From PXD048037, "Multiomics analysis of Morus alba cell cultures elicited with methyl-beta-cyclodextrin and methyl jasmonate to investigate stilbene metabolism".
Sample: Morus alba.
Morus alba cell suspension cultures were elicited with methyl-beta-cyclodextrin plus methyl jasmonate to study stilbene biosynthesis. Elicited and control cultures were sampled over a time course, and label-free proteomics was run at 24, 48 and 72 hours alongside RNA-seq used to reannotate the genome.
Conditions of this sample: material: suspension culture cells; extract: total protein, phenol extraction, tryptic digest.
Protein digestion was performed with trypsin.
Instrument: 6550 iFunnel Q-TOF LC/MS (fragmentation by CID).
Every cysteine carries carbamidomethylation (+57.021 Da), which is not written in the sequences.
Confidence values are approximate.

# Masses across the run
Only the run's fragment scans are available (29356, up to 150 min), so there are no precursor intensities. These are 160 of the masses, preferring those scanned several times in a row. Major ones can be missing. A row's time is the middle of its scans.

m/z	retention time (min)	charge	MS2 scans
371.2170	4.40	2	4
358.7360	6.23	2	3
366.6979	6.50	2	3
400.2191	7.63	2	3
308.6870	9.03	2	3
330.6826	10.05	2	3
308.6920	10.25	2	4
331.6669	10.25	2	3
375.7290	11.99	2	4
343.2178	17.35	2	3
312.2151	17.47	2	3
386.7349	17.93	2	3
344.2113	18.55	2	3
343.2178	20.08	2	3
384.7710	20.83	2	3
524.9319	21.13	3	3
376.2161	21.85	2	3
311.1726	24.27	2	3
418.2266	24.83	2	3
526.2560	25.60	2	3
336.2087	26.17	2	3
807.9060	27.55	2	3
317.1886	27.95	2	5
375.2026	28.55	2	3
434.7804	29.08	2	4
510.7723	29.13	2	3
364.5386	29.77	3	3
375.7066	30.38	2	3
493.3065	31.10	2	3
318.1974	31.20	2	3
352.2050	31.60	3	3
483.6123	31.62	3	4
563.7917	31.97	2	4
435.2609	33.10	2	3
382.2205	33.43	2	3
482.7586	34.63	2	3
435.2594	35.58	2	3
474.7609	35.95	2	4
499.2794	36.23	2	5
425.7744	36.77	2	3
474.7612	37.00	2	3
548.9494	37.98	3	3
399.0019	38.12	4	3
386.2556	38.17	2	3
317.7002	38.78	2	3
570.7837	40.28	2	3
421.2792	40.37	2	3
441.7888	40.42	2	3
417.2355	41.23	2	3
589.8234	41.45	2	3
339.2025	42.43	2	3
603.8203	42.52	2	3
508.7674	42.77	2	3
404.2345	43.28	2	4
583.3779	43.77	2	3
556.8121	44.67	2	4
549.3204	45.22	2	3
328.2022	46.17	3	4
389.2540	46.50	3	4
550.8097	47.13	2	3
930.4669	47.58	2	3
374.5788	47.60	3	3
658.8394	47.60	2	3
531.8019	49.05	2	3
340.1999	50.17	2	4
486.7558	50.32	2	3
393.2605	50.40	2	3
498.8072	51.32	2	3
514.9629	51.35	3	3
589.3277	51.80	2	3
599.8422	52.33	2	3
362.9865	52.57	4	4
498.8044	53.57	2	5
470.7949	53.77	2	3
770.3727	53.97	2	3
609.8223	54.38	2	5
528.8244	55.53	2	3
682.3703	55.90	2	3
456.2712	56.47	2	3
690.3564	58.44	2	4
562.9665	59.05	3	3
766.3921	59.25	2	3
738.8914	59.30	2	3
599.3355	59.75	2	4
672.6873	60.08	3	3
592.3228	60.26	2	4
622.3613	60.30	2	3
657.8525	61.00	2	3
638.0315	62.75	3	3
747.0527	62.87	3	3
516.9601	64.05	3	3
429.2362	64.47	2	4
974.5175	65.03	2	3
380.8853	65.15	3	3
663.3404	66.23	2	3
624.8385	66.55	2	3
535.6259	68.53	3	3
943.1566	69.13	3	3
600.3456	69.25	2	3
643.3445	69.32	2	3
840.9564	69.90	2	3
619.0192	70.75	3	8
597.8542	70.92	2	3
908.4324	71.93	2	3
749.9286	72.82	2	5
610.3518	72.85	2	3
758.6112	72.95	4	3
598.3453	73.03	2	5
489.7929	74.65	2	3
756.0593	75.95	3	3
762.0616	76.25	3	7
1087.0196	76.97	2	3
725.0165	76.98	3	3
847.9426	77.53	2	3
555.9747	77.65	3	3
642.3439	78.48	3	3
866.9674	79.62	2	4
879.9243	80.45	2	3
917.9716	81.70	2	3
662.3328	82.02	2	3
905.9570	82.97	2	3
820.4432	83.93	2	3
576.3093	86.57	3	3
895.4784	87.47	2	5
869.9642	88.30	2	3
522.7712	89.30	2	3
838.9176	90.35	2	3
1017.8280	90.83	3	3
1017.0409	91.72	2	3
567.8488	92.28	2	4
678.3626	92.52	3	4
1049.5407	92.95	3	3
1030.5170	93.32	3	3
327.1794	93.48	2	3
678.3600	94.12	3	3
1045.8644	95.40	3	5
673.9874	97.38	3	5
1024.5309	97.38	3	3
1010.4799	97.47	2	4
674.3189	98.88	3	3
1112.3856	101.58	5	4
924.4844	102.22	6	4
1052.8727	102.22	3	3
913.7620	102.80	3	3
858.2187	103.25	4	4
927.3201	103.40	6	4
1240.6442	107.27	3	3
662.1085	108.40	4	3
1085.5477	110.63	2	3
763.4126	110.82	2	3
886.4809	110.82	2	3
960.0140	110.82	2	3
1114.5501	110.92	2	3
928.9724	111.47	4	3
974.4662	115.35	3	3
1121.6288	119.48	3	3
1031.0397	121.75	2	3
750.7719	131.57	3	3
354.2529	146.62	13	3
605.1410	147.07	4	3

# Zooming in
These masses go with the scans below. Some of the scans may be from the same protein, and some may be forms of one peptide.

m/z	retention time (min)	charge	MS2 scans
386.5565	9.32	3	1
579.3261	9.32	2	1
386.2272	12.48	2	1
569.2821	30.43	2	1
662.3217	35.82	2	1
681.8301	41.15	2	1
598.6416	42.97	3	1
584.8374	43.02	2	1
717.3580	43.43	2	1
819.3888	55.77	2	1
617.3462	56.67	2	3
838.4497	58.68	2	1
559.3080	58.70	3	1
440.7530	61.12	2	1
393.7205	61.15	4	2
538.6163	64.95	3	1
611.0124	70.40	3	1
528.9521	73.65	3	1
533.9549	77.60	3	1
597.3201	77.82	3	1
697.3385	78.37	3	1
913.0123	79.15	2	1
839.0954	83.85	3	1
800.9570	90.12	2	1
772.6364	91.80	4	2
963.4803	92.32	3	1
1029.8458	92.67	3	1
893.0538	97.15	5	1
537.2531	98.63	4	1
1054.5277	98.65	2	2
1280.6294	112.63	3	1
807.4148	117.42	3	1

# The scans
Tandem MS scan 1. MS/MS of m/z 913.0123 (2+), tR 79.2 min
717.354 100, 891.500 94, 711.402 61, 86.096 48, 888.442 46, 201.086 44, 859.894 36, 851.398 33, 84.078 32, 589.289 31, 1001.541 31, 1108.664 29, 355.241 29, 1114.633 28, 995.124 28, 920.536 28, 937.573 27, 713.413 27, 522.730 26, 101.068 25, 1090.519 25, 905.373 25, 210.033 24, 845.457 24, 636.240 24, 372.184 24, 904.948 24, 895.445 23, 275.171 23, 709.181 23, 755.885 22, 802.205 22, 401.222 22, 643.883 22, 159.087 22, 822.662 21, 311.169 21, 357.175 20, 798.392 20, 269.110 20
Peaks accounted for:
y3 +GAK 275.171
y6 +AEN 589.289
y8 +GA 717.354
y9 +K[Carbamyl] 888.442
y10 +L 1001.541
y11 +L 1114.633
b3 +LDQ 357.175
b6 +LQL 711.402
b8 +LL 937.573
b9 +K[Carbamyl] 1108.664
y4-NH3 372.184
b8-NH3 920.536
imm L/I 86.096
Potential peptides: {"LDQLQLLLK[Carbamyl]GAAENGAK": "40%", "other": "60%"}

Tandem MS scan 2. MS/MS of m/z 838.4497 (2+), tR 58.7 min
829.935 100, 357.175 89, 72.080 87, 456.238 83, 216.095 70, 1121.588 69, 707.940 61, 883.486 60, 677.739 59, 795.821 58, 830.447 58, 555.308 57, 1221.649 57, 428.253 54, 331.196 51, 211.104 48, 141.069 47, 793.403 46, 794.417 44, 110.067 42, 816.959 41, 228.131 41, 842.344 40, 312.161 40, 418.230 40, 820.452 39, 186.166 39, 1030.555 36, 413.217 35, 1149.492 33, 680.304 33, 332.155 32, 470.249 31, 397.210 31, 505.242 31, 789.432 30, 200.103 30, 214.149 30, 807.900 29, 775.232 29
Peaks accounted for:
y3 +PSK 331.196
y4 +S 418.230
y7 +FGK[Carbamyl] 793.403
y7^2+ 397.210
y10 +SQI 1121.588
b2 +VQ 228.131
b3 +E 357.175
b4 +V 456.238
b5 +V 555.308
b8 +SQI 883.486
b9 +F 1030.555
b2-NH3 211.104
parent-NH3^2+ 829.935
internal-SQ 216.095
imm V 72.080
Potential peptides: {"VQEVVSQIFGK[Carbamyl]SPSK": "90%"}

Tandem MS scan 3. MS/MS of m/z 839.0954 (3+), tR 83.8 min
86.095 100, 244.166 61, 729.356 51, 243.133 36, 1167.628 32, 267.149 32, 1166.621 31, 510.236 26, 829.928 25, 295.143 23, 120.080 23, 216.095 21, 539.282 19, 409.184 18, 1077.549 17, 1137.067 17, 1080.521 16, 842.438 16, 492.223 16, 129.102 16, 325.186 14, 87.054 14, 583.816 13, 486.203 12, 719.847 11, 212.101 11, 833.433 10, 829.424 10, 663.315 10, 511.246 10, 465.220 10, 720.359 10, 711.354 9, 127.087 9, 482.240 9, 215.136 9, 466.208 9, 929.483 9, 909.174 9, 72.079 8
Peaks accounted for:
y8 720.359
y9 +I 833.433
y11 +PF 1077.549
y11^2+ 539.282
y21^2+ 1080.521
y22^2+ +L 1137.067
b2 +IE 243.133
y1-H2O 129.102
y10-NH3^2+ 482.240
a2 215.136
internal-ASG 216.095
internal-NLP 325.186
imm L/I 86.095
imm N 87.054
imm F 120.080
Potential peptides: {"IELSSTSQTEINLPFITADASGAK with a sodium ion in place of a proton (+21.982 Da) (unlocalised)": "40%", "other": "60%"}

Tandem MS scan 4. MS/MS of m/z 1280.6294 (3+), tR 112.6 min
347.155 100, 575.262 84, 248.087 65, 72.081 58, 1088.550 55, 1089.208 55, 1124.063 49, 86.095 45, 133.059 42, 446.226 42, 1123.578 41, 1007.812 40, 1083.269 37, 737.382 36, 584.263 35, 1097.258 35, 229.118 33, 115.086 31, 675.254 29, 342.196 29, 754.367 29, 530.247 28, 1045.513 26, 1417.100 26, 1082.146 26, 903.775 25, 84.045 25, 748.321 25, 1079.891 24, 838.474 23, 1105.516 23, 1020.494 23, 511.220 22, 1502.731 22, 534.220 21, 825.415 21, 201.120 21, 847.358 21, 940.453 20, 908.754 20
Peaks accounted for:
y1 +N 133.059
y2 +D 248.087
y3 +V 347.155
y4 +V 446.226
y5 +E 575.262
b6 584.263
b8 +GL 754.367
b9 +A 825.415
b22^2+ 1088.550
b23^2+ +A 1124.063
b11-H2O 1020.494
internal-N[Deamidated]L 229.118
imm V 72.081
imm E-H2O 84.045
imm L/I 86.095
Potential peptides: {"SDVPQGGLANVAATVMN[Deamidated]LHGLEAPSNYETTLIEVVDN": "45%", "SDVPQGGLAN[Deamidated]VAATVMNLHGLEAPSNYETTLIEVVDN": "20%", "SDVPQGGLANVAATVMNLHGLEAPSN[Deamidated]YETTLIEVVDN": "5%", "SDVPQGGLANVAATVMNLHGLEAPSNYETTLIEVVDN with an M+1 precursor": "5%", "other": "25%"}

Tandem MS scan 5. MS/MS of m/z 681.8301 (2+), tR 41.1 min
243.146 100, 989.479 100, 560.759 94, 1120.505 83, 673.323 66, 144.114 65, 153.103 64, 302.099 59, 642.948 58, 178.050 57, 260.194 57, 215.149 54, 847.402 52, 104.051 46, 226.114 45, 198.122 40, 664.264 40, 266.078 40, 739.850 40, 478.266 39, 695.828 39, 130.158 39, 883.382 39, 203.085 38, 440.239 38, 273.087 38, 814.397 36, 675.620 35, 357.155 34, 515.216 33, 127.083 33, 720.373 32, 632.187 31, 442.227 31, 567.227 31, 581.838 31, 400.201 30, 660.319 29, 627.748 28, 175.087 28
Peaks accounted for: none made
Potential peptides: no peptide assigned

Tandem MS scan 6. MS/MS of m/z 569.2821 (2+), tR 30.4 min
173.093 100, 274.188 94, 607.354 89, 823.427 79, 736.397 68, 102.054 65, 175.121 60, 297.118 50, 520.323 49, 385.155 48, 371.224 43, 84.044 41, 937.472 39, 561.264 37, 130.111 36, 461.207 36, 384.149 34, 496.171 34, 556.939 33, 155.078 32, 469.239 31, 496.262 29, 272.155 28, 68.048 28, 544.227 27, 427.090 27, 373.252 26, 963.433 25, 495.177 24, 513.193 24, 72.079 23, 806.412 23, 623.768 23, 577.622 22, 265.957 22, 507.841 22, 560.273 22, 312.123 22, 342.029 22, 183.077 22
Peaks accounted for:
y1 +R 175.121
y2 +V 274.188
y3 +V 373.252
y4 +F 520.323
y5 +S 607.354
y6 +E 736.397
y7 +S 823.427
y8 +N 937.472
y8^2+ 469.239
b9 963.433
b2-H2O 183.077
b3-H2O 297.118
b4-H2O 384.149
b5-H2O 513.193
a1 102.054
a2 173.093
parent-H2O^2+ 560.273
imm V 72.079
imm E-H2O 84.044
Potential peptides: {"EANSESFVVR": "99%"}

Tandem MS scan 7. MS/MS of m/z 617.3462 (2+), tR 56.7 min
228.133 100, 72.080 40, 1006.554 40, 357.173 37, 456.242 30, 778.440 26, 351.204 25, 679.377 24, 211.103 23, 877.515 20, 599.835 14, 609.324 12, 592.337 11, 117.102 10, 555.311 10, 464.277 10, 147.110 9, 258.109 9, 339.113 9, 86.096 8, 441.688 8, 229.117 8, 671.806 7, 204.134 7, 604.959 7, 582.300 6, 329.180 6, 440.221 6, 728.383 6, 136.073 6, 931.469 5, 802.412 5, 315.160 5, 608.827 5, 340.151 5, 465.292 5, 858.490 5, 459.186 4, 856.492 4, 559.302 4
Compared with scan 2, this peptide measures about 442.21 Da lighter. Recurring here: scan 2's b2, b3, b4 and b5. Moved by the same mass: that scan's y7 to 351.204 (y3 here), y10 to 679.377 (y6 here).
Peaks accounted for:
y1 +K 147.110
y2 +G 204.134
y3 +F 351.204
y4 +I 464.277
y5 +Q 592.337
y6 +S 679.377
y7 +V 778.440
y8 +V 877.515
y9 +E 1006.554
b2 +VQ 228.133
b3 +E 357.173
b4 +V 456.242
b5 +V 555.311
y10-NH3^2+ 559.302
b2-NH3 211.103
b3-NH3 340.151
a3 329.180
parent-NH3^2+ 608.827
internal-EV 229.117
internal-QE 258.109
imm V 72.080
imm L/I 86.096
Potential peptides: {"VQEVVSQIFGK": "99%"}

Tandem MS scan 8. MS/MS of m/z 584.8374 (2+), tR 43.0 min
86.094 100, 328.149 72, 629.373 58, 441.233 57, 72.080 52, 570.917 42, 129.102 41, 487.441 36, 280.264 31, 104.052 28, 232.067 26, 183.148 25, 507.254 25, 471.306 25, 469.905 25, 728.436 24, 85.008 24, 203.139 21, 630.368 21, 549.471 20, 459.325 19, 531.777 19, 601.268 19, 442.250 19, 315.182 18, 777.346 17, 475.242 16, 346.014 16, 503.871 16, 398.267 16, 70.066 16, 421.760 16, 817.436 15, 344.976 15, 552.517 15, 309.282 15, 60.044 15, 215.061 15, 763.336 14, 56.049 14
Peaks accounted for:
y4 471.306
y6 +GT 629.373
y7 +V 728.436
b3 +[Formyl]-GEL 328.149
b4 +L 441.233
imm P 70.066
imm V 72.080
imm L/I 86.094
Potential peptides: {"[Formyl]-GELLVGTPAKR": "35%", "other": "65%"}

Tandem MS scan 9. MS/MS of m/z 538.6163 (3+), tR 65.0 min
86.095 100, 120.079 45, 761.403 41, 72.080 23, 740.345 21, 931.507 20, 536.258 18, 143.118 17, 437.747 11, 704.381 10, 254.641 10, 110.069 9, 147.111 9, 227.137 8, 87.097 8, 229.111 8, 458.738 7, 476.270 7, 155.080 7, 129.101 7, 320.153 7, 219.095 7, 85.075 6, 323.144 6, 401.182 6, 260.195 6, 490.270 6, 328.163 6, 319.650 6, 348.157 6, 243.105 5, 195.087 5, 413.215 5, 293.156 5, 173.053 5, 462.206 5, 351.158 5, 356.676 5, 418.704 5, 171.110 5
Peaks accounted for:
y1 +K 147.111
y2 +I 260.195
y4 +TD 476.270
y6 +DI 704.381
y7 +G 761.403
y8^2+ +I 437.747
y9 +G 931.507
b2 +GH 195.087
b3 +Q 323.144
b4^2+ +N 219.095
b5 +V 536.258
b7 +FG 740.345
y1-H2O 129.101
b8-NH3^2+ 418.704
internal-GI-CO 143.118
internal-GI 171.110
internal-GD 173.053
imm V 72.080
imm L/I 86.095
imm H 110.069
imm F 120.079
imm L/I M+1 87.097
Potential peptides: {"GHQNVFGIGDITDIK": "99%"}

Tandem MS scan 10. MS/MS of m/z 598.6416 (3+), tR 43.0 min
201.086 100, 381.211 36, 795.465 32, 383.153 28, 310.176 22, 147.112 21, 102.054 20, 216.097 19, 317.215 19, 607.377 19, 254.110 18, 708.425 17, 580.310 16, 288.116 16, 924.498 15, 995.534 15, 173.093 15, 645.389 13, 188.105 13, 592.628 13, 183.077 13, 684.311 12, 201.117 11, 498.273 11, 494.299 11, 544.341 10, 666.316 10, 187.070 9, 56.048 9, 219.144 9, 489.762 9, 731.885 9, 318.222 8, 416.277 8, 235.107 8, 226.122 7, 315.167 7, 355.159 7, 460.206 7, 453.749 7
Peaks accounted for:
y1 +K 147.112
y3 +GI 317.215
y5 +QV 544.341
y6 +T 645.389
b2 +SQ 216.097
b3 +V 315.167
parent-H2O^3+ 592.628
Potential peptides: {"SQVFSTAADNQTQVGIK": "90%"}

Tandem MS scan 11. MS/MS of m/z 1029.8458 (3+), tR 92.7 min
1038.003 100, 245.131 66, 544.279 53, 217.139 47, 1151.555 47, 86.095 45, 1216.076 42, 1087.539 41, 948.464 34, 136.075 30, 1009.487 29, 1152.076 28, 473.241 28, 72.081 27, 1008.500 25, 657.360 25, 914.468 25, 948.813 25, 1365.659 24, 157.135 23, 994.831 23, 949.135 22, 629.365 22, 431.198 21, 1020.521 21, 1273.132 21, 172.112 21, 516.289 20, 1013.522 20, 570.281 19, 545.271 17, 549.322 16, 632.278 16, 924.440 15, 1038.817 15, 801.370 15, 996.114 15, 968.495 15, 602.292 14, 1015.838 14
Peaks accounted for: none made
Potential peptides: no peptide assigned

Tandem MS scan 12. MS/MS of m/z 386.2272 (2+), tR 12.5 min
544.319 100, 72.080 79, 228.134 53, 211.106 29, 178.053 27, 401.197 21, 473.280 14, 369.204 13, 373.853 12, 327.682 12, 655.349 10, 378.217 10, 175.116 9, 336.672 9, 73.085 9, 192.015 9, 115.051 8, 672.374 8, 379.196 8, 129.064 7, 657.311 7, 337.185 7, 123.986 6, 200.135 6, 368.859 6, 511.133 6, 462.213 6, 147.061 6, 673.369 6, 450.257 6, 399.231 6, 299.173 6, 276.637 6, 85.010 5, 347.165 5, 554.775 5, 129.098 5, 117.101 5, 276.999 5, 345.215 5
Peaks accounted for:
y1 +R 175.116
y4 +QLG 473.280
y5 +A 544.319
y6 +Q 672.374
b2 +VQ 228.134
b3 +A 299.173
y6-NH3 655.349
b2-NH3 211.106
imm V 72.080
Potential peptides: {"VQAQLGR": "95%"}

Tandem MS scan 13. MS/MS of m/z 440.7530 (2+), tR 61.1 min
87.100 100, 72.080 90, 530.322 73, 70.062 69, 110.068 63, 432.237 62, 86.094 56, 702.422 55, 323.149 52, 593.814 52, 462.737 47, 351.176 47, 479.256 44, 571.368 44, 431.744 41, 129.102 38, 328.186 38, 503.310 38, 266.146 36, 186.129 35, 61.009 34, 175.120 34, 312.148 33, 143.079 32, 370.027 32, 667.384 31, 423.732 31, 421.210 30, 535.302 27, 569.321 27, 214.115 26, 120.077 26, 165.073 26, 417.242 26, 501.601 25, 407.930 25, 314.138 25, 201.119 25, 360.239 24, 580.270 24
Peaks accounted for:
y1 +R 175.120
y3 +IE 417.242
y4 +L 530.322
y5 +H 667.384
b2 +VN 214.115
b3 +H 351.176
parent-H2O^2+ 431.744
parent-NH3^2+ 432.237
imm V 72.080
imm L/I 86.094
imm H 110.068
Potential peptides: {"VNHLIER": "90%"}

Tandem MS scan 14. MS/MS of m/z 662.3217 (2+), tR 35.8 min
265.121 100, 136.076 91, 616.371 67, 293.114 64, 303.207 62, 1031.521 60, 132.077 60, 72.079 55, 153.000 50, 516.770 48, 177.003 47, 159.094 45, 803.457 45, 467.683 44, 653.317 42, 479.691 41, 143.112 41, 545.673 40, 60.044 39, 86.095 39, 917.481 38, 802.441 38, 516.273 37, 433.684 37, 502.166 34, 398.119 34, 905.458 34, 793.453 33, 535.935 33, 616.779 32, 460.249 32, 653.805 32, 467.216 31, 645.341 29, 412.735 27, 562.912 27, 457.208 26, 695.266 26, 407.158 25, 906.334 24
Peaks accounted for:
y5 616.371
y6 +W 802.441
y7 +D 917.481
y8 +N 1031.521
y8^2+ 516.273
b2 +YE 293.114
b3 +N 407.158
a2 265.121
parent-H2O^2+ 653.317
parent-NH3^2+ 653.805
imm V 72.079
imm Y 136.076
imm W 159.094
y8^2+ M+1 516.770
Potential peptides: {"YENDWDVVKR": "90%"}

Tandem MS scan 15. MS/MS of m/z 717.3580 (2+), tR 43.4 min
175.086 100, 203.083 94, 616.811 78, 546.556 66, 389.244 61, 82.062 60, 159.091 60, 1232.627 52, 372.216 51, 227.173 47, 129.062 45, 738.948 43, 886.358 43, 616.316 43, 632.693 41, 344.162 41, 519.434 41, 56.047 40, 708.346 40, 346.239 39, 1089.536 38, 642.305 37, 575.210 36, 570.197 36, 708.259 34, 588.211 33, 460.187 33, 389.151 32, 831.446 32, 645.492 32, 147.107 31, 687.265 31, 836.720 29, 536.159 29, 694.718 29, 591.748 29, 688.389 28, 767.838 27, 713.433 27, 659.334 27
Peaks accounted for:
y3 +KAK[Carbamyl] 389.244
y9 1089.536
y11^2+ +AA 616.316
b2 +AM 203.083
b5 +AAD 460.187
b6 +D 575.210
y3-NH3 372.216
a2 175.086
parent-H2O^2+ 708.346
Potential peptides: {"AMAADDIDEIKAK[Carbamyl]": "15%", "AMAADDIDEIK[Carbamyl]AK": "10%", "other": "75%"}
The peaks do not settle the modification site.

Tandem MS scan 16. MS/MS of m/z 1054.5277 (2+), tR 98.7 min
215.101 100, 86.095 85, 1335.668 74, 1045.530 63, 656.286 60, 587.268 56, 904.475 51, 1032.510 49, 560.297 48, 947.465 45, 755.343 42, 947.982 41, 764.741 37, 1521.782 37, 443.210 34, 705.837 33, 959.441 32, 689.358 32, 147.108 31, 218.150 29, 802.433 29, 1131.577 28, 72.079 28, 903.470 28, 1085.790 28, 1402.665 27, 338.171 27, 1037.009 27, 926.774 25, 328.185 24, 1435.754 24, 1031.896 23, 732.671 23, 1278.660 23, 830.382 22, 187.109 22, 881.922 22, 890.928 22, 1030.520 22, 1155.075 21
Peaks accounted for:
y2 +AK 218.150
y5 +NDL 560.297
y6 +E 689.358
y7 +L 802.433
y8 +T 903.470
y9 +E 1032.510
y10 +V 1131.577
y11 +F 1278.660
y12 +G 1335.668
y14 +SV 1521.782
y17^2+ +DGS 890.928
y18^2+ +L 947.465
b2 +DV 215.101
b3 +L 328.185
b4 +D 443.210
b6 +GS 587.268
b9 +SVG 830.382
y17-H2O^2+ 881.922
b7-H2O 656.286
b8-H2O 755.343
b10-H2O 959.441
a2 187.109
parent-H2O^2+ 1045.530
imm V 72.079
imm L/I 86.095
Potential peptides: {"DVLDGSSVGFVETLENDLAK": "99%"}

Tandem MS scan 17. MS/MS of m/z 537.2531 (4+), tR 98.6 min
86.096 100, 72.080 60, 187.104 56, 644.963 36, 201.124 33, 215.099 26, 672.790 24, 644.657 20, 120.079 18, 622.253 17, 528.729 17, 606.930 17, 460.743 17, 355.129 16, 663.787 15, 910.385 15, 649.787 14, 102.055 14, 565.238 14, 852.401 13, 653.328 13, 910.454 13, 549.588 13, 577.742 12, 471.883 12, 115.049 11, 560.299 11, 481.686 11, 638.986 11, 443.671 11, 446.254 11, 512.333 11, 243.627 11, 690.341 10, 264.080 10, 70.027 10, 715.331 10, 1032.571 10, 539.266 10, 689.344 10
Peaks accounted for:
y4 446.254
y5 +N 560.299
y6 +E 689.344
y16^2+ 852.401
b2 +DV 215.099
y2-NH3 201.124
y11-H2O^2+ 649.787
a2 187.104
imm V 72.080
imm L/I 86.096
imm E 102.055
imm F 120.079
Potential peptides: {"DVLDGSSVGFVETLENDLAK, carrying a calcium ion in place of two protons (+37.947 Da) at an undetermined site": "40%", "other": "60%"}

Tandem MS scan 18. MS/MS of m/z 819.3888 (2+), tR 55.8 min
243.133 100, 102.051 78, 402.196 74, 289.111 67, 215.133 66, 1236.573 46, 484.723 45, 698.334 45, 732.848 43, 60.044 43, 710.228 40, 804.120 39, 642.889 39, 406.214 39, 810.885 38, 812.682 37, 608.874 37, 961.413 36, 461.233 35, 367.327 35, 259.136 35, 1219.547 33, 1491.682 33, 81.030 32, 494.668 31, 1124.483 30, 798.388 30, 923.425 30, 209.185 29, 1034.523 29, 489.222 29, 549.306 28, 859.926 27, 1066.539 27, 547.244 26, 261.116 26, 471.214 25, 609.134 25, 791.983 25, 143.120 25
Peaks accounted for:
y8 1034.523
y10 +SD 1236.573
b4 289.111
b5 +L 402.196
b6 +S 489.222
b10 961.413
y10-NH3 1219.547
b6-H2O 471.214
a1 60.044
a4 261.116
a6 461.233
parent-NH3^2+ 810.885
Potential peptides: {"SSGGLSDDEIEKMVK[Carbamyl]": "30%", "SSGGLSDDEIEK[Carbamyl]MVK": "10%", "other": "60%"}
The peaks do not settle the modification site.

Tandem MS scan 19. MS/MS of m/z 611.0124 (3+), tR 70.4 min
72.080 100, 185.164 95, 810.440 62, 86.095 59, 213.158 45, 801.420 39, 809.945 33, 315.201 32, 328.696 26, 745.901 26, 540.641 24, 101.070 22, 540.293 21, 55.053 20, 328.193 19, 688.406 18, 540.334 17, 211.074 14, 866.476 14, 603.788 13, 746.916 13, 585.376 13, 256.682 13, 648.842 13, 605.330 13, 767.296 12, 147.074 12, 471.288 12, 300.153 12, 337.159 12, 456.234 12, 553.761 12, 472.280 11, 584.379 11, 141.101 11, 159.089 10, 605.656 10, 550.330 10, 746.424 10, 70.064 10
Peaks accounted for:
y3 +PAK 315.201
y5 +GV 471.288
y6 +L 584.379
y14^2+ 688.406
y15^2+ +D 745.901
y16^2+ +Q 809.945
y16^3+ 540.293
y17^2+ +L 866.476
b2 +VL 213.158
y16-NH3^2+ 801.420
a2 185.164
parent-NH3^3+ 605.330
internal-HGAA 337.159
imm P 70.064
imm V 72.080
imm L/I 86.095
imm Q 101.070
imm W 159.089
y16^2+ M+1 810.440
Potential peptides: {"VLQDGWLHGAAVLGVPAK": "90%"}

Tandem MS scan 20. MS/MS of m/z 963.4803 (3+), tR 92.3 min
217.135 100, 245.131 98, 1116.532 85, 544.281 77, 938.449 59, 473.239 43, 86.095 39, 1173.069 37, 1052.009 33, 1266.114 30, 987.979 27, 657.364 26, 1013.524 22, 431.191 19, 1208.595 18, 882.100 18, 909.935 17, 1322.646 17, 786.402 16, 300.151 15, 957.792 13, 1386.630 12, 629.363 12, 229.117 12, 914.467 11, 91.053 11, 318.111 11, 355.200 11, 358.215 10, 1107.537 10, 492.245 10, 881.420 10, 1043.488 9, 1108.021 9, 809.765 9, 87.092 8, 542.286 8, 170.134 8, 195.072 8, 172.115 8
Peaks accounted for:
y4 492.245
y13 1386.630
y16^2+ +IYV 881.420
y17^2+ +G 909.935
y18^2+ +G 938.449
y19^2+ +V 987.979
y20^2+ +Q 1052.009
y21^2+ +E 1116.532
y22^2+ +I 1173.069
y23^2+ +A 1208.595
y24^2+ +D 1266.114
y25^2+ +L 1322.646
y25^3+ 882.100
b2 +MI 245.131
b3 +L 358.215
b4 +D 473.239
b5 +A 544.281
b6 +I 657.364
b7 +E 786.402
b8 +Q 914.467
b9 +V 1013.524
y20-NH3^2+ 1043.488
y21-H2O^2+ 1107.537
y21-NH3^2+ 1108.021
a2 217.135
a6 629.363
parent-NH3^3+ 957.792
internal-LD 229.117
imm L/I 86.095
Potential peptides: {"MILDAIEQVGGIYVVTADHGNAEDMVK": "90%"}

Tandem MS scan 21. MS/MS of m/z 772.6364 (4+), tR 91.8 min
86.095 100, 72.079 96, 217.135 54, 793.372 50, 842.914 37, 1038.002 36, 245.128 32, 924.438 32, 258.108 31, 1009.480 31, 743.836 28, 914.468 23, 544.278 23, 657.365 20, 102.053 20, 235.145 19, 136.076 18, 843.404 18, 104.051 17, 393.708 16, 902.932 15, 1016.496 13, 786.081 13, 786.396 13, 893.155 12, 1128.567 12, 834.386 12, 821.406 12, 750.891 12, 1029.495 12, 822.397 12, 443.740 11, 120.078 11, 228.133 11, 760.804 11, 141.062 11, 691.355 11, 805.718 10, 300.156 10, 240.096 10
Peaks accounted for:
y5 691.355
y13^2+ 743.836
y14^2+ +V 793.372
y15^2+ +V 842.914
y16^2+ +Y 924.438
y18^2+ +GI 1009.480
y19^2+ +G 1038.002
b2 +MI 245.128
b5 +LDA 544.278
b6 +I 657.365
b7 +E 786.396
b8 +Q 914.468
y15-NH3^2+ 834.386
y19-NH3^2+ 1029.495
a2 217.135
internal-QV 228.133
internal-EQ-H2O 240.096
internal-EQ 258.108
internal-LDA 300.156
imm V 72.079
imm L/I 86.095
imm M 104.051
imm Y 136.076
Potential peptides: {"MILDAIEQVGGIYVVTADHGNAEDMVK[Carbamyl]R": "30%", "other": "70%"}

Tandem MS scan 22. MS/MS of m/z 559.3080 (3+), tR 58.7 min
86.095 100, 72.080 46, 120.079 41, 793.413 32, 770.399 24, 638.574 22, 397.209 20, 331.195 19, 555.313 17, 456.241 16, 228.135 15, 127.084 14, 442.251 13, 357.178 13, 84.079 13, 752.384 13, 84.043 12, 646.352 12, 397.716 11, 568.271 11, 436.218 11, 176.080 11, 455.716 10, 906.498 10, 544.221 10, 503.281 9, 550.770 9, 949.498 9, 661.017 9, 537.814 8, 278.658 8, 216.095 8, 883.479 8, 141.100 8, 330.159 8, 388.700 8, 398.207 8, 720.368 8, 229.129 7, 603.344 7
The same neutral mass as scan 2, in a different charge state and at about the same time. Recurring here: scan 2's b2, b3, b4, b5, b8, y3, y7 and y7^2+.
Peaks accounted for:
y3 +PSK 331.195
y6 +GK[Carbamyl]S 646.352
y7 +F 793.413
y7^2+ 397.209
y8 +I 906.498
b2 +VQ 228.135
b3 +E 357.178
b4 +V 456.241
b5 +V 555.313
b7 +SQ 770.399
b8 +I 883.479
y7-NH3^2+ 388.700
b7-H2O 752.384
internal-SQ 216.095
internal-GK[Carbamyl] 229.129
imm V 72.080
imm E-H2O 84.043
imm K-NH3 84.079
imm L/I 86.095
imm F 120.079
Potential peptides: {"VQEVVSQIFGK[Carbamyl]SPSK": "85%", "VQEVVSQIFGKSPSK[Carbamyl]": "5%"}
The peaks do not settle the modification site.

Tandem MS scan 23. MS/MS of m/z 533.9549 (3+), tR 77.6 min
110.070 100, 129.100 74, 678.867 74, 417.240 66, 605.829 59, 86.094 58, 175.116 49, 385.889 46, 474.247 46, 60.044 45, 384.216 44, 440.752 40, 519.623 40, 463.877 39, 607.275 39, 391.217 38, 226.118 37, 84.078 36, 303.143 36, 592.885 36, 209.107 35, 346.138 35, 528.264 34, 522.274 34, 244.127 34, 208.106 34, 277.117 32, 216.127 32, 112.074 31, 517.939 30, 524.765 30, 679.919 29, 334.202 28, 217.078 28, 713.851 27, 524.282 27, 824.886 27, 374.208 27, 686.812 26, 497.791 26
Peaks accounted for:
y1 +R 175.116
y3 +IE 417.240
y5^2+ +HL 334.202
y6^2+ +N 391.217
y7^2+ +V 440.752
y11^2+ 678.867
b2 +[Formyl]-SK 244.127
b5 +FES 607.275
b2-H2O 226.118
imm S 60.044
imm L/I 86.094
imm H 110.070
Potential peptides: {"[Formyl]-SKFESLVNHLIER": "80%", "S[Formyl]KFESLVNHLIER": "10%", "other": "10%"}
The peaks do not settle the modification site.

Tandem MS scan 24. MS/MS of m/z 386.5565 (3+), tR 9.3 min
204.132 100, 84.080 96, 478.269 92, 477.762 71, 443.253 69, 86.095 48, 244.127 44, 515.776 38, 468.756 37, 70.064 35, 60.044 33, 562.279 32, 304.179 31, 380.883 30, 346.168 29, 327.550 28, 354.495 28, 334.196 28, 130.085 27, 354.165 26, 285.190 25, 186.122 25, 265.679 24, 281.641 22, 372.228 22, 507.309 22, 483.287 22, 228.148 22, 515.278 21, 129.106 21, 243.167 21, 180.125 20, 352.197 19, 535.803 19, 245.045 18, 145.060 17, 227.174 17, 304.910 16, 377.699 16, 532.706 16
Peaks accounted for:
y2 +GK 204.132
y5 +DKD 562.279
y5^2+ 281.641
y8^2+ +PLL 443.253
y10^2+ +GK 535.803
b2 +SG 145.060
b5 +KPL 483.287
b9^2+ 477.762
y1-NH3 130.085
y2-H2O 186.122
b4-H2O 352.197
b9-H2O^2+ 468.756
a1 60.044
parent-NH3^3+ 380.883
internal-LL 227.174
internal-DK 244.127
imm P 70.064
imm K-NH3 84.080
imm L/I 86.095
Potential peptides: {"SGKPLLDKDGK": "99%"}

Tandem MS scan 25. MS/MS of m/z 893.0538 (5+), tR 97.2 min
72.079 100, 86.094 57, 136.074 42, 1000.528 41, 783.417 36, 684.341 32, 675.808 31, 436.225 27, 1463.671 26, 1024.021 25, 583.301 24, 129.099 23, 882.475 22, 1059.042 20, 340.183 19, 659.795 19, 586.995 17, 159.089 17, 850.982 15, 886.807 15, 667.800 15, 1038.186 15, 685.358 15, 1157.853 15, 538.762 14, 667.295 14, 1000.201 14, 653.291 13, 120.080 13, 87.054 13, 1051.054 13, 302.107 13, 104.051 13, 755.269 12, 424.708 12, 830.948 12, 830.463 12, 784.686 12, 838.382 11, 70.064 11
Peaks accounted for:
y3 +NFR 436.225
y4 +F 583.301
y5 +T 684.341
y6 +V 783.417
y7 +V 882.475
y28^3+ 1000.201
b11^2+ 675.808
b12 +L 1463.671
b11-NH3^2+ 667.295
imm P 70.064
imm V 72.079
imm L/I 86.094
imm N 87.054
imm F 120.080
imm Y 136.074
b11-NH3^2+ M+1 667.800
y28^3+ M+1 1000.528
Potential peptides: {"LREETNSNDQYLPPFVIVDENGKPVGPIVDGDAVVTFNFR": "60%", "other": "40%"}

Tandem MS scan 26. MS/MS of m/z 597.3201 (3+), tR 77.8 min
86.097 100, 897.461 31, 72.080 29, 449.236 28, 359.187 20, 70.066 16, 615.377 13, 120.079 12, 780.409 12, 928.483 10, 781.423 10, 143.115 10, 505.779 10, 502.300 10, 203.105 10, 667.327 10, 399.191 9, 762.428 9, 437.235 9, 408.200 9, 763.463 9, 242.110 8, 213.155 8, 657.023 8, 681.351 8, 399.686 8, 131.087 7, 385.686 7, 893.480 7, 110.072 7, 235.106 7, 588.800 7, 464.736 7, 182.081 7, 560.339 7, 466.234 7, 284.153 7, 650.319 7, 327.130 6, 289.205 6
Peaks accounted for:
y3 +PDK 359.187
y8 897.461
y8^2+ 449.236
y9^2+ +L 505.779
b6 667.327
b7 +I 780.409
internal-PDN 327.130
internal-PPEL 437.235
imm P 70.066
imm V 72.080
imm L/I 86.097
Potential peptides: {"ETPPELILPDNVLPDK": "80%", "other": "20%"}

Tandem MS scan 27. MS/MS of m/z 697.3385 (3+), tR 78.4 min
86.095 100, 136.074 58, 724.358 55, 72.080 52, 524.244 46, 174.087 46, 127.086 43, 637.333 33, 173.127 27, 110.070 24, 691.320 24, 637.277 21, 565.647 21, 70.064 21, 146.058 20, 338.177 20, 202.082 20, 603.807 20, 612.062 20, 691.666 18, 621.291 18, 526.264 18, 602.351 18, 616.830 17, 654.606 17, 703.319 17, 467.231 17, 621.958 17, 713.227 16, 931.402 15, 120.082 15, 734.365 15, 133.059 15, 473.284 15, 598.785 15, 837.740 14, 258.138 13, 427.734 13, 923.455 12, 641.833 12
Peaks accounted for:
y2 +YR 338.177
y3 +E 467.231
y4 +G 524.244
y5 +L 637.333
y6 +S 724.358
b2 +NS 202.082
b7 703.319
y10-H2O^2+ 603.807
a2 174.087
parent-NH3^3+ 691.666
imm L/I 86.095
imm Y 136.074
Potential peptides: {"NSADTTIYSIEK[Carbamyl]SLGEYR": "40%", "other": "60%"}

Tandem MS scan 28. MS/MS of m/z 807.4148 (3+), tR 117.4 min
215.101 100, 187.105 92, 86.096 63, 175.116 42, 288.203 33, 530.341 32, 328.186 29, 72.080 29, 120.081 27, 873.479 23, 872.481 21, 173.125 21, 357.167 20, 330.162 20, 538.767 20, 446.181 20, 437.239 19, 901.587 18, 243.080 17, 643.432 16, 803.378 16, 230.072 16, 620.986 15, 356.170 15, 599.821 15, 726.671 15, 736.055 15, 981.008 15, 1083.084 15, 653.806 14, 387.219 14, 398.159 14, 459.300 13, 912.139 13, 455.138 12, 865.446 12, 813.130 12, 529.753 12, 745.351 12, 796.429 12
Peaks accounted for:
y1 +R 175.116
y2 +L 288.203
y3 +K[Carbamyl] 459.300
y4 +A 530.341
y5 +L 643.432
y7 +ND 872.481
b2 +DV 215.101
b3 +L 328.186
y10-NH3^2+ 599.821
y15-NH3^2+ 865.446
y18-NH3^2+ 981.008
a2 187.105
internal-VET 330.162
imm V 72.080
imm L/I 86.096
imm F 120.081
y7 M+1 873.479
Potential peptides: {"DVLDGSSVGFVETLENDLAK[Carbamyl]LR": "40%", "other": "60%"}

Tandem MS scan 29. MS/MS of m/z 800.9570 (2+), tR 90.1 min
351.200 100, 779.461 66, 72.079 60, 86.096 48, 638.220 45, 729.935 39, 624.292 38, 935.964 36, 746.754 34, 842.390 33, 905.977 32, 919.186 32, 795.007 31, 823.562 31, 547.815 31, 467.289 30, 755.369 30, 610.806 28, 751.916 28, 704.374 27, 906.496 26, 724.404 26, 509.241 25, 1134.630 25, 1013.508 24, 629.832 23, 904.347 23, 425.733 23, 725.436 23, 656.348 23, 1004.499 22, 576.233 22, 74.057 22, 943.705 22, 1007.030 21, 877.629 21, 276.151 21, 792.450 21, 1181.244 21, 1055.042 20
Peaks accounted for: none made
Potential peptides: none found

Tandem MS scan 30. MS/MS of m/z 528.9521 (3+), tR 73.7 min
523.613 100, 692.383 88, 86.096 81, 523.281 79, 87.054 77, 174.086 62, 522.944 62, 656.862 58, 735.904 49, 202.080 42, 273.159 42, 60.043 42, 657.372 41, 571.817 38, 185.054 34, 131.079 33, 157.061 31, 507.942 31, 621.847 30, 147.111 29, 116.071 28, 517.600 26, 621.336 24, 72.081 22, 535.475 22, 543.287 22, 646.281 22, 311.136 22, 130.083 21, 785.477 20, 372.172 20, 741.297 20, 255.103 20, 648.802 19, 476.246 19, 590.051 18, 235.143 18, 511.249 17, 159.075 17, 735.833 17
Peaks accounted for:
y1 +K 147.111
y9^2+ 571.817
y10^2+ +V 621.336
y11^2+ +A 656.862
y12^2+ +A 692.383
y13^2+ +S 735.904
b2 +NS 202.080
y1-NH3 130.083
b2-NH3 185.054
b3-H2O 255.103
b9-NH3^2+ 476.246
a1 87.054
a2 174.086
parent-H2O^3+ 522.944
parent-NH3^3+ 523.281
internal-SA 159.075
internal-LEE 372.172
imm S 60.043
imm V 72.081
imm L/I 86.096
parent-NH3^3+ M+1 523.613
Potential peptides: {"NSAAVHQFLEELVK": "90%"}

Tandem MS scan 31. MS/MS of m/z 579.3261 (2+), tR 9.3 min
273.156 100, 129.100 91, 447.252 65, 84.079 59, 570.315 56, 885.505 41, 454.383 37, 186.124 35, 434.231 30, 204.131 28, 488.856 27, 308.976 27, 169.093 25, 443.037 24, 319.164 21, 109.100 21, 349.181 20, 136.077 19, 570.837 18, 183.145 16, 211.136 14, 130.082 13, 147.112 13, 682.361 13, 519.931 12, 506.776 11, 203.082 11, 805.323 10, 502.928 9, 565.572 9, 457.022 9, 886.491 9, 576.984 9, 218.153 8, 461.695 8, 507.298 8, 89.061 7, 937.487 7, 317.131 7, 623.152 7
Peaks accounted for:
y1 +K 147.112
y2 +G 204.131
y3 +D 319.164
y4 +K 447.252
y8 885.505
y9^2+ +K 507.298
b3 +SGK 273.156
y1-H2O 129.100
b9-NH3 937.487
parent-H2O^2+ 570.315
imm K-NH3 84.079
Potential peptides: {"SGKPLLDKDGK": "90%"}

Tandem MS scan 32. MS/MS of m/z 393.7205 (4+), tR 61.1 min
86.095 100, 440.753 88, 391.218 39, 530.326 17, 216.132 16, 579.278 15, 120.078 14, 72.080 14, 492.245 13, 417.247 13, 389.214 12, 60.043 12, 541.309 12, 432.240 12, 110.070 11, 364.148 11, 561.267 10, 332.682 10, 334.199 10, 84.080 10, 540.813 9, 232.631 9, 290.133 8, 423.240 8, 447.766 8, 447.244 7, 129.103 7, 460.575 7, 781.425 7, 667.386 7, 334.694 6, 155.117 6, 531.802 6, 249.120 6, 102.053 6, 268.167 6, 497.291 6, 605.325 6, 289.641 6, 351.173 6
Compared with scan 13, the neutral mass is about 691.36 Da heavier. Recurring here: scan 13's y3, y4 and y5.
Peaks accounted for:
y3 +IER 417.247
y4 +L 530.326
y5 +H 667.386
y5^2+ 334.199
y6 +N 781.425
y6^2+ 391.218
y7^2+ +V 440.753
y8^2+ +L 497.291
y9^2+ +S 540.813
y10^2+ +E 605.325
b2 +SK 216.132
b4 +FE 492.245
b5 +S 579.278
y7-NH3^2+ 432.240
y9-H2O^2+ 531.802
b5-H2O 561.267
parent-H2O^4+ 389.214
internal-FES 364.148
imm V 72.080
imm K-NH3 84.080
imm L/I 86.095
imm E 102.053
imm H 110.070
imm F 120.078
Potential peptides: {"SKFESLVNHLIER": "99%"}

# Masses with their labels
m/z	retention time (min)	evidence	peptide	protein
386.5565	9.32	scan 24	SGKPLLDKDGK	2,3-bisphosphoglycerate-independent phosphoglycerate mutase (W9SCE4)
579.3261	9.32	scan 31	SGKPLLDKDGK	2,3-bisphosphoglycerate-independent phosphoglycerate mutase (W9SCE4)
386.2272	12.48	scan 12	VQAQLGR	Uncharacterized protein (W9QQG0)
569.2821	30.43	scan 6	EANSESFVVR	MCT
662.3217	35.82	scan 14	YENDWDVVKR	2,3-bisphosphoglycerate-independent phosphoglycerate mutase (W9SCE4)
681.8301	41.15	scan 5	unlabelled	-
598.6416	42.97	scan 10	SQVFSTAADNQTQVGIK	Heat shock 70 kDa protein, mitochondrial (W9SKK5)
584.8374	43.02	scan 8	[Formyl]-GELLVGTPAKR (only a guess)	Heat shock 70 kDa protein, mitochondrial (W9SKK5), if the peptide is right
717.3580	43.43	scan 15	AMAADDIDEIKAK[Carbamyl] (only a guess)	Heat shock 70 kDa protein, mitochondrial (W9SKK5), if the peptide is right
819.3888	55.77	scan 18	SSGGLSDDEIEKMVK[Carbamyl] (only a guess)	Heat shock 70 kDa protein, mitochondrial (W9SKK5), if the peptide is right
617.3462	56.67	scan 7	VQEVVSQIFGK	Heat shock 70 kDa protein, mitochondrial (W9SKK5)
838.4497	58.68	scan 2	VQEVVSQIFGK[Carbamyl]SPSK	Heat shock 70 kDa protein, mitochondrial (W9SKK5)
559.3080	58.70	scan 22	VQEVVSQIFGK[Carbamyl]SPSK (site uncertain)	Heat shock 70 kDa protein, mitochondrial (W9SKK5)
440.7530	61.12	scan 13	VNHLIER	Heat shock 70 kDa protein, mitochondrial (W9SKK5)
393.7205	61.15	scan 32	SKFESLVNHLIER	Heat shock 70 kDa protein, mitochondrial (W9SKK5)
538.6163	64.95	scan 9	GHQNVFGIGDITDIK	Apoptosis-inducing factor-A-like protein (W9QTD4)
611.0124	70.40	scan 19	VLQDGWLHGAAVLGVPAK	MCT
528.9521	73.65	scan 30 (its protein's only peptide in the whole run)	NSAAVHQFLEELVK	Plasma membrane-associated cation-binding protein 1 (W9R4W0) (rests on one peptide)
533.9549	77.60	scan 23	[Formyl]-SKFESLVNHLIER (site uncertain)	Heat shock 70 kDa protein, mitochondrial (W9SKK5)
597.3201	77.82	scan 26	ETPPELILPDNVLPDK (uncertain)	Gamma carbonic anhydrase 1 (W9SCY1), if the peptide is right
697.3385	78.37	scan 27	NSADTTIYSIEK[Carbamyl]SLGEYR (only a guess)	Heat shock 70 kDa protein, mitochondrial (W9SKK5), if the peptide is right
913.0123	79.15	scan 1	LDQLQLLLK[Carbamyl]GAAENGAK (only a guess)	2,3-bisphosphoglycerate-independent phosphoglycerate mutase (W9SCE4), if the peptide is right
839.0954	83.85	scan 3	IELSSTSQTEINLPFITADASGAK with a sodium ion in place of a proton (+21.982 Da); the site is not settled (only a guess)	Heat shock 70 kDa protein, mitochondrial (W9SKK5), if the peptide is right
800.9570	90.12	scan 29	unlabelled	-
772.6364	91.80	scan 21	MILDAIEQVGGIYVVTADHGNAEDMVK[Carbamyl]R (only a guess)	2,3-bisphosphoglycerate-independent phosphoglycerate mutase (W9SCE4), if the peptide is right
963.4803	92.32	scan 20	MILDAIEQVGGIYVVTADHGNAEDMVK	2,3-bisphosphoglycerate-independent phosphoglycerate mutase (W9SCE4)
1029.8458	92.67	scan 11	unlabelled	-
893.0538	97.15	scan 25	LREETNSNDQYLPPFVIVDENGKPVGPIVDGDAVVTFNFR (uncertain)	2,3-bisphosphoglycerate-independent phosphoglycerate mutase (W9SCE4), if the peptide is right
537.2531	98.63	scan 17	DVLDGSSVGFVETLENDLAK with a calcium ion in place of two protons (+37.947 Da) (unlocalised) (only a guess)	2,3-bisphosphoglycerate-independent phosphoglycerate mutase (W9SCE4), if the peptide is right
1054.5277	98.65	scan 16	DVLDGSSVGFVETLENDLAK	2,3-bisphosphoglycerate-independent phosphoglycerate mutase (W9SCE4)
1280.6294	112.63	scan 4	SDVPQGGLANVAATVMN[Deamidated]LHGLEAPSNYETTLIEVVDN (only a guess)	2,3-bisphosphoglycerate-independent phosphoglycerate mutase (W9SCE4), if the peptide is right
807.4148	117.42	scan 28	DVLDGSSVGFVETLENDLAK[Carbamyl]LR (only a guess)	2,3-bisphosphoglycerate-independent phosphoglycerate mutase (W9SCE4), if the peptide is right

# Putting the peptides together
- Scans 2, 7, 10, 13, 22, 23 and 32: 5 peptides of Heat shock 70 kDa protein, mitochondrial (L484_014800, W9SKK5, Morus notabilis). These scans cover residues 341-353, 387-401 and 461-477 of its 669 residues. Scans 3, 8, 15, 18 and 27 may belong here too.
- Scans 6 and 19: 2 peptides of 2-C-methyl-D-erythritol 4-phosphate cytidylyltransferase, chloroplastic (MCT, A0A1D8KVV6, Morus alba). These scans cover residues 197-214 and 219-228 of its 311 residues.
- Scans 14, 16, 20, 24 and 31: 4 peptides of 2,3-bisphosphoglycerate-independent phosphoglycerate mutase (L484_022764, W9SCE4, Morus notabilis). These scans cover residues 171-190, 214-223, 454-480 and 484-494 of its 559 residues. Scans 1, 4, 17, 21, 25 and 28 may belong here too.